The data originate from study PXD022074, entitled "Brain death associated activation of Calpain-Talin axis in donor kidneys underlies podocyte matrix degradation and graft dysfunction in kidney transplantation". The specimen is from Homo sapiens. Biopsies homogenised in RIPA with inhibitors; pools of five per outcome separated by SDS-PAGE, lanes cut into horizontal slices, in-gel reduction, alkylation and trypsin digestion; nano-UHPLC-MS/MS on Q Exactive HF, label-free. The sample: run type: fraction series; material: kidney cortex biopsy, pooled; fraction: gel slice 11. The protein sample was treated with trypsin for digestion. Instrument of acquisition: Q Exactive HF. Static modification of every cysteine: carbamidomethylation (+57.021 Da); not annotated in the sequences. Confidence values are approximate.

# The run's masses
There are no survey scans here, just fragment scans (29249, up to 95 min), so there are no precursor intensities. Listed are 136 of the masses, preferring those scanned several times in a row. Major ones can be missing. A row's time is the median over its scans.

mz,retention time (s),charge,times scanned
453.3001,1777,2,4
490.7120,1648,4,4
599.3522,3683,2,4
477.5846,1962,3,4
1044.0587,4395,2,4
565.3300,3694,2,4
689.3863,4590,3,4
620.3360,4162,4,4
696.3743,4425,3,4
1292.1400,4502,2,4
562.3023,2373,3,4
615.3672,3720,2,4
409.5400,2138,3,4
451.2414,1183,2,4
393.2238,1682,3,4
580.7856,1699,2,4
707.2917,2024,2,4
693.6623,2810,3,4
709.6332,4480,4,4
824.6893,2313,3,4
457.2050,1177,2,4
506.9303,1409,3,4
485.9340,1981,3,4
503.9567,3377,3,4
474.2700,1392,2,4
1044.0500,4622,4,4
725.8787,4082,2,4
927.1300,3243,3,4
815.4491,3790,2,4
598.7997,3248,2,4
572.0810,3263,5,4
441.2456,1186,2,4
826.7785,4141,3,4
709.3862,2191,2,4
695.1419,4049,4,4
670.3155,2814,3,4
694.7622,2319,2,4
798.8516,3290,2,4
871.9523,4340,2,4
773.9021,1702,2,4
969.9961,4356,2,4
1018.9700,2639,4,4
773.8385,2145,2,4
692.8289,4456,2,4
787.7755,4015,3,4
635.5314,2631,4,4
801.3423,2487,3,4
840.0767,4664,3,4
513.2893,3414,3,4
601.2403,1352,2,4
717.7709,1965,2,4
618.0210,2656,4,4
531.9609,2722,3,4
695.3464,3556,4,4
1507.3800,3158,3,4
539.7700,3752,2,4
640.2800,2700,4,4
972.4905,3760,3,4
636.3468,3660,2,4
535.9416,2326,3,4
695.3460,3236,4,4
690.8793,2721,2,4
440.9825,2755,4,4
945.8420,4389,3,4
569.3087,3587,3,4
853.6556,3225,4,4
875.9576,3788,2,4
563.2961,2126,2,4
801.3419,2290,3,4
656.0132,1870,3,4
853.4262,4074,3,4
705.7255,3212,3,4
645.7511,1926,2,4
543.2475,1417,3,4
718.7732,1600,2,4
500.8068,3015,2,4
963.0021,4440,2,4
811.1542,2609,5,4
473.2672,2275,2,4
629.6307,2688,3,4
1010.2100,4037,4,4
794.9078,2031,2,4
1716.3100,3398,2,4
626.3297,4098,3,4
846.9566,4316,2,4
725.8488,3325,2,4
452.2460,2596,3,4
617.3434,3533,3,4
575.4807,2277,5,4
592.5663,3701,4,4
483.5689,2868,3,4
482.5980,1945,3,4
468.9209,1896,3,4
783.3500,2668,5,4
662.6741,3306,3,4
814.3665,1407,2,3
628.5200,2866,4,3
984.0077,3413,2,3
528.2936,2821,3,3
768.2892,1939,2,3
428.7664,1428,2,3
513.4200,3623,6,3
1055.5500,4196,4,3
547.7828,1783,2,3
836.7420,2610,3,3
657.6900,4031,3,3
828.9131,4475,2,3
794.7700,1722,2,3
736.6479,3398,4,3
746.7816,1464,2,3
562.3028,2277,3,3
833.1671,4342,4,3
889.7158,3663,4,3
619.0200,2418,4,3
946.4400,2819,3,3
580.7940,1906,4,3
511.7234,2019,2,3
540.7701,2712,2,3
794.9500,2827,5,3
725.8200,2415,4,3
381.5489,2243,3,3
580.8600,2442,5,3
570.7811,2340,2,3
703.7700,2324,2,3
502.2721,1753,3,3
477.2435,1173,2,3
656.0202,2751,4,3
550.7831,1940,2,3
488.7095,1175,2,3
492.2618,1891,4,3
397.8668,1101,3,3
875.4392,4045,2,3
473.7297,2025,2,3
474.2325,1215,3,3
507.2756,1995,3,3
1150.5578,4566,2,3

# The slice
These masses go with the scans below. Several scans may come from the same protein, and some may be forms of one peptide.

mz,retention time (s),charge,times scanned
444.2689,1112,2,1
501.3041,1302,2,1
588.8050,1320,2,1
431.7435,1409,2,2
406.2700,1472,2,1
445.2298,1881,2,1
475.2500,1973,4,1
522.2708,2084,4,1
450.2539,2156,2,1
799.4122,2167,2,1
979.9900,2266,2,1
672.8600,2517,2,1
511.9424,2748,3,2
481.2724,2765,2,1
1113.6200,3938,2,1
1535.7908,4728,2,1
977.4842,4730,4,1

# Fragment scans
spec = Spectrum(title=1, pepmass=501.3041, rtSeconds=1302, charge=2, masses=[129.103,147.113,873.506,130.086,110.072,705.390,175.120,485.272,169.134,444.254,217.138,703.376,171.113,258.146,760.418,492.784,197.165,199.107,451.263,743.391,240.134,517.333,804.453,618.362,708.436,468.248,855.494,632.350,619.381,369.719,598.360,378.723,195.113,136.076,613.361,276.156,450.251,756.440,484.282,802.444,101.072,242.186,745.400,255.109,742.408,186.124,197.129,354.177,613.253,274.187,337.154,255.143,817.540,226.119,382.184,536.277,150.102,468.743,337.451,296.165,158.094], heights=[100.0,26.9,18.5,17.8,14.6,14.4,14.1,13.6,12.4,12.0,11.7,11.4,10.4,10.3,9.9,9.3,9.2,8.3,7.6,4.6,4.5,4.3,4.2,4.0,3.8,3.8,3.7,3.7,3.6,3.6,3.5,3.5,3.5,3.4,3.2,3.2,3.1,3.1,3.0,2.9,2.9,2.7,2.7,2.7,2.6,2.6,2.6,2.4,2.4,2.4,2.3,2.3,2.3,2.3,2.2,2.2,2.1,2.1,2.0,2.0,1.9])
Annotation: 101.072 = Q immonium; 129.103 = y(1)-H2O; 130.086 = y(1)-NH3; 147.113 = y(1); 242.186 = b(2); 258.146 = y(2)-H2O; 276.156 = y(2); 468.248 = b(4)-NH3; 485.272 = b(4); 492.784 = precursor-NH3²⁺; 517.333 = y(4); 613.361 = b(5); 708.436 = b(6)-H2O; 742.408 = y(6)-H2O; 743.391 = y(6)-NH3; 760.418 = y(6); 855.494 = b(7); 873.506 = y(7)
Ranking:
* KLQDKIEK: fairly confident
From: Protein kinase C and casein kinase substrate in neurons protein 2 (PACSIN2, Q9UNF0)

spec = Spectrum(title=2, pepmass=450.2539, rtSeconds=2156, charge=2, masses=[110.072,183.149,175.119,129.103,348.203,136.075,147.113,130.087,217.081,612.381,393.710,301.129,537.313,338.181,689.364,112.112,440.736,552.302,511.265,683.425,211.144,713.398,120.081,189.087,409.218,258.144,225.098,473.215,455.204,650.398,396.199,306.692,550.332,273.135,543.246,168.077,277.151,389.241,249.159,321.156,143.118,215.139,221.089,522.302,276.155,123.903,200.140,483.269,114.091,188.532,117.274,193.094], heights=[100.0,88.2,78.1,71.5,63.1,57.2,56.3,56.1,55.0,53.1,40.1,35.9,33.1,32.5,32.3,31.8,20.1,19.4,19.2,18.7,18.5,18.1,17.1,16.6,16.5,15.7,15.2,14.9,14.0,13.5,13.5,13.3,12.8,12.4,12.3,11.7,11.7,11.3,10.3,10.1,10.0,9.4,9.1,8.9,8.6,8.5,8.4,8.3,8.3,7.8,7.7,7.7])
Annotation: 110.072 = H immonium; 112.112 = a(1); 129.103 = y(1)-H2O; 130.087 = y(1)-NH3; 136.075 = Y immonium; 147.113 = y(1); 183.149 = a(2); 211.144 = b(2); 258.144 = y(2)-H2O; 273.135 = internal HY-CO; 276.155 = y(2); 301.129 = internal HY; 348.203 = b(3); 389.241 = y(3); 483.269 = a(4); 511.265 = b(4); 552.302 = y(4); 689.364 = y(5)
Ranking:
* (+26)-LAHYLEK: tentative
From: Carnitine O-acetyltransferase (CRAT, P43155), if the peptide is right

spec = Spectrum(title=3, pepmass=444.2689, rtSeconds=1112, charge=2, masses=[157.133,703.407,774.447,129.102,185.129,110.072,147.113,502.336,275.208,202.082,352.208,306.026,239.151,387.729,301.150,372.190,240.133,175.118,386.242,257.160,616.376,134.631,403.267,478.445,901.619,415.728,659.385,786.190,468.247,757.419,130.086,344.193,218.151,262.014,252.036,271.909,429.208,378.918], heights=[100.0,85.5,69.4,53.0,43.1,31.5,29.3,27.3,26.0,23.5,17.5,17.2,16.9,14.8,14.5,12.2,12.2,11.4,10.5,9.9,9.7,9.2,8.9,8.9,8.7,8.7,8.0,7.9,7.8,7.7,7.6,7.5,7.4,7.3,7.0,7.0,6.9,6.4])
Annotation: 129.102 = y(1)-H2O; 130.086 = y(1)-NH3; 147.113 = y(1); 157.133 = a(2); 185.129 = b(2); 202.082 = internal SN; 257.160 = internal QK; 275.208 = y(2); 301.150 = internal SNV; 352.208 = y(6)²⁺; 372.190 = internal ASNV; 386.242 = y(3)-NH3; 387.729 = y(7)²⁺; 403.267 = y(3); 429.208 = internal SNVQ; 468.247 = b(5)-NH3; 502.336 = y(4); 616.376 = y(5); 703.407 = y(6); 757.419 = y(7)-NH3; 774.447 = y(7)
Ranking:
* IASNVQKK: confident
From: Myc box-dependent-interacting protein 1 (BIN1, O00499)

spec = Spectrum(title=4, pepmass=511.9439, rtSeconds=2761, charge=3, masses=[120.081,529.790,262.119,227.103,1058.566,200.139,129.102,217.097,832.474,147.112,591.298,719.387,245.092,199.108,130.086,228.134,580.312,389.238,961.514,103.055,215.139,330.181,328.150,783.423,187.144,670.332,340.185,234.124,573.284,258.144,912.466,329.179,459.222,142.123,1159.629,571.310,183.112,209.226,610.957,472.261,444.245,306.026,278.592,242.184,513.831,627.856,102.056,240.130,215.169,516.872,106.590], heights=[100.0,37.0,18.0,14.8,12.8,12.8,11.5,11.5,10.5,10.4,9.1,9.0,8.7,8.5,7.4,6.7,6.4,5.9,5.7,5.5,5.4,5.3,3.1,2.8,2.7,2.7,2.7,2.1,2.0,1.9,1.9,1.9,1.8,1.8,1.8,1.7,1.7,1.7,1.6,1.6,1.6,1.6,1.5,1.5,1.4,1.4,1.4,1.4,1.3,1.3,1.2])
Annotation: 102.056 = E immonium; 120.081 = F immonium; 129.102 = y(1)-H2O; 130.086 = y(1)-NH3; 147.112 = y(1); 187.144 = internal IT-CO; 199.108 = internal TP; 200.139 = internal NI-CO; 215.139 = internal IT; 227.103 = internal PE; 228.134 = internal NI; 234.124 = a(2); 242.184 = internal IK; 245.092 = b(2)-NH3; 258.144 = y(2)-H2O; 262.119 = b(2); 328.150 = internal TPE; 329.179 = internal NIT; 340.185 = internal PEI; 389.238 = y(3); 444.245 = internal IKSD; 459.222 = b(4)-NH3; 472.261 = b(8)²⁺; 529.790 = y(9)²⁺; 571.310 = y(10)-H2O²⁺; 573.284 = b(10)²⁺; 580.312 = y(10)²⁺; 591.298 = y(5); 627.856 = y(11)-H2O²⁺; 719.387 = y(6); 832.474 = y(7); 961.514 = y(8); 1058.566 = y(9); 1159.629 = y(10)
Ranking:
* FNITPEIKSDIEK: confident
From: Carnitine O-acetyltransferase (CRAT, P43155)

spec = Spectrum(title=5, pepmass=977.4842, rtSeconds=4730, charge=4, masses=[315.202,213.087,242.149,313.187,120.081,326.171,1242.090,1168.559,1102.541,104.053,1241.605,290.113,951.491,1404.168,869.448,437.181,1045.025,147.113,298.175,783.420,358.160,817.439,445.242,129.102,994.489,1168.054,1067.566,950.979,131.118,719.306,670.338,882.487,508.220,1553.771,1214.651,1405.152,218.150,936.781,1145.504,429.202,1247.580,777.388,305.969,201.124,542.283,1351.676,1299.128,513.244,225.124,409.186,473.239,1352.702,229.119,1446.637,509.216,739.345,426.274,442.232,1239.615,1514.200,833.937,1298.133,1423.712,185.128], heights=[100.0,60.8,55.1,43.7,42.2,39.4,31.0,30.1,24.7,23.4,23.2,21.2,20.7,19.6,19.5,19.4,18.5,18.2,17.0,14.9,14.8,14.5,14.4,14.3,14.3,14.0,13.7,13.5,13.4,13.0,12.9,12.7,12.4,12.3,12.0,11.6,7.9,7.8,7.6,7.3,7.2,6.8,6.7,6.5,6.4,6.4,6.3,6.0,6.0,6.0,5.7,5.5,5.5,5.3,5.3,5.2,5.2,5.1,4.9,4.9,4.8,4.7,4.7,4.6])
Annotation: 104.053 = M immonium; 120.081 = F immonium; 129.102 = y(1)-H2O; 147.113 = y(1); 185.128 = internal AI; 201.124 = y(2)-NH3; 213.087 = internal PD; 218.150 = y(2); 225.124 = b(2)-NH3; 229.119 = internal DL; 242.149 = b(2); 298.175 = y(3)-NH3; 313.187 = b(3); 315.202 = y(3); 326.171 = internal PDI; 358.160 = internal IED; 426.274 = b(4); 473.239 = internal PDIF; 670.338 = b(6); 719.306 = internal PDIFMD; 777.388 = y(14)²⁺; 783.420 = b(7); 817.439 = y(8); 833.937 = y(15)²⁺; 869.448 = y(16)²⁺; 882.487 = b(8); 950.979 = y(17)²⁺; 994.489 = y(18)²⁺; 1045.025 = y(19)²⁺; 1067.566 = y(10); 1102.541 = y(20)²⁺; 1168.054 = y(21)²⁺; 1168.559 = y(21)²⁺ isotope; 1214.651 = y(11); 1241.605 = y(22)²⁺; 1298.133 = y(23)²⁺; 1404.168 = y(25)²⁺; 1553.771 = y(14)
Ranking:
* LQAIEDLVSMPDIFMDTSYAIAMHFHLSTSQVPAK: confident
From: Carnitine O-acetyltransferase (CRAT, P43155)

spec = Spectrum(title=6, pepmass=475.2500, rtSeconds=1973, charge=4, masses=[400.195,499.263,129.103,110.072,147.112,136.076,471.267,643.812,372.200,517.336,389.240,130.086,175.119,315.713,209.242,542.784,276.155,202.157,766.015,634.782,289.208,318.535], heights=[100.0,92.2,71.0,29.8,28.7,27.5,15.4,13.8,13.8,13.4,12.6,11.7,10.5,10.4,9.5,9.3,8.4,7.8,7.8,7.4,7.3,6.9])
Annotation: 110.072 = H immonium; 129.103 = y(1)-H2O; 130.086 = y(1)-NH3; 147.112 = y(1); 276.155 = y(2); 315.713 = y(5)²⁺; 372.200 = a(4); 389.240 = y(3); 400.195 = b(4); 471.267 = a(5); 499.263 = b(5); 517.336 = y(4); 542.784 = y(9)²⁺; 634.782 = b(12)²⁺; 643.812 = y(11)²⁺
Ranking:
* RGGEVLDSSHDDIKLEK: fairly confident
From: ATP-dependent clpX-like chaperone, mitochondrial (CLPX, O76031)

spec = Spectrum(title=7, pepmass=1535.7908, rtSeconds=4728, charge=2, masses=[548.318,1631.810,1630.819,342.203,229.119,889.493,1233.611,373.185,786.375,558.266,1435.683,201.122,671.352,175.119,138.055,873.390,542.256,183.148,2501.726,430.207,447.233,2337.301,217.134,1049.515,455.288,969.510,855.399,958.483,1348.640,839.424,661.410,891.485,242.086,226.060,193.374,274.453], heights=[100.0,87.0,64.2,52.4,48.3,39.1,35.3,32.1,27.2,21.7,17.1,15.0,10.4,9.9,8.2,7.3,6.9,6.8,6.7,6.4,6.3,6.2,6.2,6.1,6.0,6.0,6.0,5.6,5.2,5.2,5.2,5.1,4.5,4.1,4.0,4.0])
Annotation: 175.119 = y(1); 201.122 = a(2); 229.119 = b(2); 342.203 = b(3); 373.185 = internal PFQ; 430.207 = internal PFQG; 455.288 = b(4); 548.318 = y(4); 558.266 = internal PFQGQ; 661.410 = y(5); 671.352 = internal PFQGQL; 889.493 = y(7); 1049.515 = y(8); 1233.611 = y(10); 1630.819 = y(14); 1631.810 = y(14) isotope
Ranking:
* DILLPFQGQLDSIPVSNPSCPMIPLYR: fairly confident
From: Carboxypeptidase M (CPM, P14384)

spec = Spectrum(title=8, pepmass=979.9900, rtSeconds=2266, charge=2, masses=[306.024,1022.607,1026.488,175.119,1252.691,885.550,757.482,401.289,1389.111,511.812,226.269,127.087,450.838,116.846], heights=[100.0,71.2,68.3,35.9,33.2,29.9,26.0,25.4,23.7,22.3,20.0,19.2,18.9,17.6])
Annotation: 175.119 = y(1); 401.289 = y(3); 511.812 = y(8)²⁺; 757.482 = y(6); 885.550 = y(7); 1022.607 = y(8); 1252.691 = y(10)
Ranking:
* AMDDSSVTEHQKVELLR via the M+1 peak: fairly confident
From: Carnitine O-acetyltransferase (CRAT, P43155)

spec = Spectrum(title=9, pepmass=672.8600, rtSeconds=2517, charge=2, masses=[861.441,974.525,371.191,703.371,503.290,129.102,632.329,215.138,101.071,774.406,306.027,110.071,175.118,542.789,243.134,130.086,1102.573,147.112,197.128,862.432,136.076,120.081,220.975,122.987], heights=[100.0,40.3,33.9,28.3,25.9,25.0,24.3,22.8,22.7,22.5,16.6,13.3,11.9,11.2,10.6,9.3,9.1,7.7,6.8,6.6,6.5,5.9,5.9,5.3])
Annotation: 101.071 = Q immonium; 175.118 = y(1); 215.138 = a(2); 243.134 = b(2); 371.191 = b(3); 503.290 = y(4); 542.789 = y(10)-H2O²⁺; 632.329 = y(5); 703.371 = y(6); 774.406 = y(7); 861.441 = y(8); 974.525 = y(9); 1102.573 = y(10)
Ranking:
* LEQLSAAELQSR: confident
From: Protein adenylyltransferase SelO, mitochondrial (SELENOO, Q9BVL4)

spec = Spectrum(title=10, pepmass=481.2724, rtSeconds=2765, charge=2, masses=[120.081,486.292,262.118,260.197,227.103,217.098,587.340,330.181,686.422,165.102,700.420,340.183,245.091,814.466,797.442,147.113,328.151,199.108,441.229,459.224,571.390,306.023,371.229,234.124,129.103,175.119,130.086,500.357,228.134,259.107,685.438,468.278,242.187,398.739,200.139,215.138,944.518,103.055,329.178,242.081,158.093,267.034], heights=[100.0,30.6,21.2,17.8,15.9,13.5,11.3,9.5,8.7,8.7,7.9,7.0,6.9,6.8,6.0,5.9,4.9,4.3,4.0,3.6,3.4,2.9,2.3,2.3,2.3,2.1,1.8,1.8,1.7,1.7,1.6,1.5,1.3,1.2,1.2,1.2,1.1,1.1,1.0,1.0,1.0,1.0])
Relative to scan 4, the neutral mass is about 572.28 Da lighter. Recurring here: scan 4's b(2) and y(1). Shifted by that mass: scan 4's y(7) to 260.197 (y(2) here), y(9) to 486.292 (y(4) here), y(10) to 587.340 (y(5) here).
Annotation: 120.081 = F immonium; 129.103 = y(1)-H2O; 130.086 = y(1)-NH3; 147.113 = y(1); 199.108 = internal TP; 200.139 = internal NI-CO; 215.138 = internal IT; 227.103 = internal PE; 228.134 = internal NI; 234.124 = a(2); 242.187 = y(2)-H2O; 245.091 = b(2)-NH3; 260.197 = y(2); 262.118 = b(2); 328.151 = internal TPE; 340.183 = internal PEI; 371.229 = y(3)-H2O; 459.224 = b(4)-NH3; 468.278 = y(4)-H2O; 486.292 = y(4); 587.340 = y(5); 700.420 = y(6); 797.442 = y(7)-NH3; 814.466 = y(7)
Ranking:
* FNITPEIK: confident
From: Carnitine O-acetyltransferase (CRAT, P43155)

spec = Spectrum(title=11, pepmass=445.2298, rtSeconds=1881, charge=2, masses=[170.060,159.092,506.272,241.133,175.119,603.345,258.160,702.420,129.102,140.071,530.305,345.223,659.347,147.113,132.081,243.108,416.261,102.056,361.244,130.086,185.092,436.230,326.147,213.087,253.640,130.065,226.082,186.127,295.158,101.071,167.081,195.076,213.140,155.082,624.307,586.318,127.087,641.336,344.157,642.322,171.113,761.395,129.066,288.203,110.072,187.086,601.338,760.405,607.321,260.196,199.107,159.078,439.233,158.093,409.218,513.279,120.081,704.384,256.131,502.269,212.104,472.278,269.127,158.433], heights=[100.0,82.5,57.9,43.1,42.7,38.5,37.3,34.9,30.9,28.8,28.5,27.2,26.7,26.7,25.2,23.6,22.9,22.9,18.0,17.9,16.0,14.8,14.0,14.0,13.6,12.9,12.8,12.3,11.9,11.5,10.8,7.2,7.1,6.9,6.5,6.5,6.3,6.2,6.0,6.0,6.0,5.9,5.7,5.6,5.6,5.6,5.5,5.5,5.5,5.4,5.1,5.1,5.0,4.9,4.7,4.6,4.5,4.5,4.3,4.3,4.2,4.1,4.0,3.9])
Annotation: 101.071 = a(2); 120.081 = F immonium; 129.066 = b(2); 158.093 = a(3); 175.119 = y(1); 253.640 = y(4)²⁺; 295.158 = y(5)-H2O²⁺; 409.218 = y(3); 436.230 = precursor-H2O²⁺; 506.272 = y(4); 607.321 = y(5); 761.395 = y(7)
Ranking:
* GAGPTPFSR: confident
From: Protein adenylyltransferase SelO, mitochondrial (SELENOO, Q9BVL4)

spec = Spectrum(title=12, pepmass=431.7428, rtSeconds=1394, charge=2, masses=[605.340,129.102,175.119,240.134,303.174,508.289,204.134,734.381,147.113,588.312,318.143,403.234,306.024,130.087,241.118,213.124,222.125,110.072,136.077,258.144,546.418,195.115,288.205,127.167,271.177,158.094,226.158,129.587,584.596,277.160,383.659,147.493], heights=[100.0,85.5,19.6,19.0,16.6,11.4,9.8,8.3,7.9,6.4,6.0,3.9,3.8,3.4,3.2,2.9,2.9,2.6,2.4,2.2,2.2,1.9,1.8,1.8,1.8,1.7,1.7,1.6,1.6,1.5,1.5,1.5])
Annotation: 136.077 = Y immonium; 158.094 = y(1)-NH3; 175.119 = y(1); 240.134 = b(2)-H2O; 241.118 = b(2)-NH3; 258.144 = b(2); 271.177 = y(2)-NH3; 288.205 = y(2); 303.174 = y(5)²⁺; 318.143 = internal PGY; 508.289 = y(4); 588.312 = y(5)-NH3; 605.340 = y(5); 734.381 = y(6)
Ranking:
* KEPGYIR: confident
From: ATP-dependent clpX-like chaperone, mitochondrial (CLPX, O76031)

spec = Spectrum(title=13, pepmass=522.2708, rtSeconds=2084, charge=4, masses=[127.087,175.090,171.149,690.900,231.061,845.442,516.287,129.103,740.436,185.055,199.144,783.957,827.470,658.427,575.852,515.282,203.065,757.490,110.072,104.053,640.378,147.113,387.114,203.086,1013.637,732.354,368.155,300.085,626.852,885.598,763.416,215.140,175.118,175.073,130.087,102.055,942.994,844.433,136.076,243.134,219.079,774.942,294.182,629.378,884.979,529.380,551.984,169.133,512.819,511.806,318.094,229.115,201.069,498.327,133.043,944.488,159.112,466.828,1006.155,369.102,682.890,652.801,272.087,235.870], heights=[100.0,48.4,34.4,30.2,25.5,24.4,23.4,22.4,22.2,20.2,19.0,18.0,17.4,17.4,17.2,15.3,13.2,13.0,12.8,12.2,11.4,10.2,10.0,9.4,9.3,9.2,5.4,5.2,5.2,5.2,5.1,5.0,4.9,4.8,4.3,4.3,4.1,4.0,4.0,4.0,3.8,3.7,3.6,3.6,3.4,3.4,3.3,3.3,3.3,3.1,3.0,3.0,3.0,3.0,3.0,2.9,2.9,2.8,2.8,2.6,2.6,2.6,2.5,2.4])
Annotation: 102.055 = E immonium; 104.053 = M immonium; 110.072 = H immonium; 129.103 = y(1)-H2O; 130.087 = y(1)-NH3; 147.113 = y(1); 175.090 = a(2); 203.086 = b(2); 300.085 = internal DDS-H2O; 318.094 = internal DDS; 368.155 = internal TEH; 498.327 = y(8)-H2O²⁺; 529.380 = y(4); 551.984 = y(14)³⁺; 575.852 = y(9)²⁺; 640.378 = y(10)²⁺; 658.427 = y(5); 690.900 = y(11)²⁺; 740.436 = y(12)²⁺; 757.490 = y(6); 774.942 = y(13)-H2O²⁺; 783.957 = y(13)²⁺; 827.470 = y(14)²⁺; 884.979 = y(15)²⁺; 885.598 = y(7); 1013.637 = y(8)
Ranking:
* AMDDSSVTEHQKVELLRK: confident
From: Carnitine O-acetyltransferase (CRAT, P43155)

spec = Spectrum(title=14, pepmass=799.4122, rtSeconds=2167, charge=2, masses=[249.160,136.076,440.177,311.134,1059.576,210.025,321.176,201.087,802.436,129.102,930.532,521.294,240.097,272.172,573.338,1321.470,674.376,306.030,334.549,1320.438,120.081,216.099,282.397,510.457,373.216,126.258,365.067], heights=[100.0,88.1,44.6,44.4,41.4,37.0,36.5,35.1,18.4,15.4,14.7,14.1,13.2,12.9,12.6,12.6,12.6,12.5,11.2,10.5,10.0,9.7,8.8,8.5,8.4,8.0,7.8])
Annotation: 240.097 = b(2); 272.172 = y(2); 311.134 = b(3); 373.216 = y(3); 440.177 = b(4); 521.294 = y(9)-H2O²⁺; 573.338 = y(5); 674.376 = y(6); 802.436 = y(7); 930.532 = y(8); 1059.576 = y(9)
Ranking:
* (pyro)-QQAEVEKQTSLTPR: confident
From: ATP-dependent clpX-like chaperone, mitochondrial (CLPX, O76031)

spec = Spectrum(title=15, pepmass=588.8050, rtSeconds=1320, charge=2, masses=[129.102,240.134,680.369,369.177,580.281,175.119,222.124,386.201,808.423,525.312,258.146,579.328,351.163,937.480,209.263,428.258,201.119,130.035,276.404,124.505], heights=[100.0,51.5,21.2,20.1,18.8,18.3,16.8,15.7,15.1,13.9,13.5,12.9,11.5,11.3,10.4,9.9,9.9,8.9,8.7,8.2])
Annotation: 129.102 = y(1)-H2O; 222.124 = b(2)-H2O; 240.134 = b(2); 258.146 = y(2)-H2O; 351.163 = b(3)-H2O; 369.177 = b(3); 386.201 = internal KEQ; 579.328 = y(4); 580.281 = precursor-NH3²⁺; 680.369 = y(5); 808.423 = y(6); 937.480 = y(7)
Ranking:
* (pyro)-QKEQTFREK: confident
From: 2-hydroxyacyl-CoA lyase 2 (ILVBL, A1L0T0)

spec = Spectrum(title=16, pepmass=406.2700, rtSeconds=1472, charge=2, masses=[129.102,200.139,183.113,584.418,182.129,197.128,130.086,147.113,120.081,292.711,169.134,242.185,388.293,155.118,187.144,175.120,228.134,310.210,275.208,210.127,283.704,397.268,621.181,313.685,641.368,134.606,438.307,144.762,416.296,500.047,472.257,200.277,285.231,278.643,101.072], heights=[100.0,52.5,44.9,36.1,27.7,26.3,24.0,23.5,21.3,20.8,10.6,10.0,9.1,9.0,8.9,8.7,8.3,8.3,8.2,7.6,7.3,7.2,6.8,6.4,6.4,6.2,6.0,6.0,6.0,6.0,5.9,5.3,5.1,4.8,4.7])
Annotation: none
Ranking: no peptide assigned

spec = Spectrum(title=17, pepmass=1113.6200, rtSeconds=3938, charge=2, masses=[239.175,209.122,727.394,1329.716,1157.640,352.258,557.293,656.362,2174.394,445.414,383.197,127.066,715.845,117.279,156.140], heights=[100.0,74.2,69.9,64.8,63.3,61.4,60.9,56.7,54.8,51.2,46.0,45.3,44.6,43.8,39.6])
Annotation: 383.197 = b(4)-H2O; 557.293 = b(6); 656.362 = b(7); 727.394 = b(8); 1157.640 = y(12); 1329.716 = y(14)
Ranking:
* (ac)-LSGTVGVAAVTAGPGLTNTVTAVK: tentative
From: 2-hydroxyacyl-CoA lyase 2 (ILVBL, A1L0T0), if the peptide is right

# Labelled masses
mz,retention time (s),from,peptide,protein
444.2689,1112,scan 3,IASNVQKK,BIN1
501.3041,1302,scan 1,KLQDKIEK,PACSIN2
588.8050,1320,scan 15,(pyro)-QKEQTFREK,ILVBL
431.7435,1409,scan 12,KEPGYIR,CLPX
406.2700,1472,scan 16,unknown,-
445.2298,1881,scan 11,GAGPTPFSR,SELENOO
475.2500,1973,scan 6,RGGEVLDSSHDDIKLEK,CLPX
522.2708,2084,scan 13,AMDDSSVTEHQKVELLRK,CRAT
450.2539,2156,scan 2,(+26)-LAHYLEK (uncertain),"CRAT, if the peptide is right"
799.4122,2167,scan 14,(pyro)-QQAEVEKQTSLTPR,CLPX
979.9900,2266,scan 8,AMDDSSVTEHQKVELLR via the M+1 peak,CRAT
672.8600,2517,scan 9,LEQLSAAELQSR,SELENOO
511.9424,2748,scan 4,FNITPEIKSDIEK,CRAT
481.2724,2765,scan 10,FNITPEIK,CRAT
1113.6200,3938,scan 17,(ac)-LSGTVGVAAVTAGPGLTNTVTAVK (only a guess),"ILVBL, if the peptide is right"
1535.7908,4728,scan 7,DILLPFQGQLDSIPVSNPSCPMIPLYR,CPM
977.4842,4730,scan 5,LQAIEDLVSMPDIFMDTSYAIAMHFHLSTSQVPAK,CRAT

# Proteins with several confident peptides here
- Scans 4, 5, 8, 10 and 13: 5 peptides of Carnitine O-acetyltransferase (CRAT, P43155). These scans cover residues 383-395, 481-498 and 525-559 of its 626 residues. Scan 2 may belong here too.
- Scans 6, 12 and 14: 3 peptides of ATP-dependent clpX-like chaperone, mitochondrial (CLPX, O76031). These scans cover residues 211-224, 270-286 and 598-604 of its 633 residues.
- Scans 9 and 11: 2 peptides of Protein adenylyltransferase SelO, mitochondrial (SELENOO, Q9BVL4). These scans cover residues 177-185 and 539-550 of its 669 residues.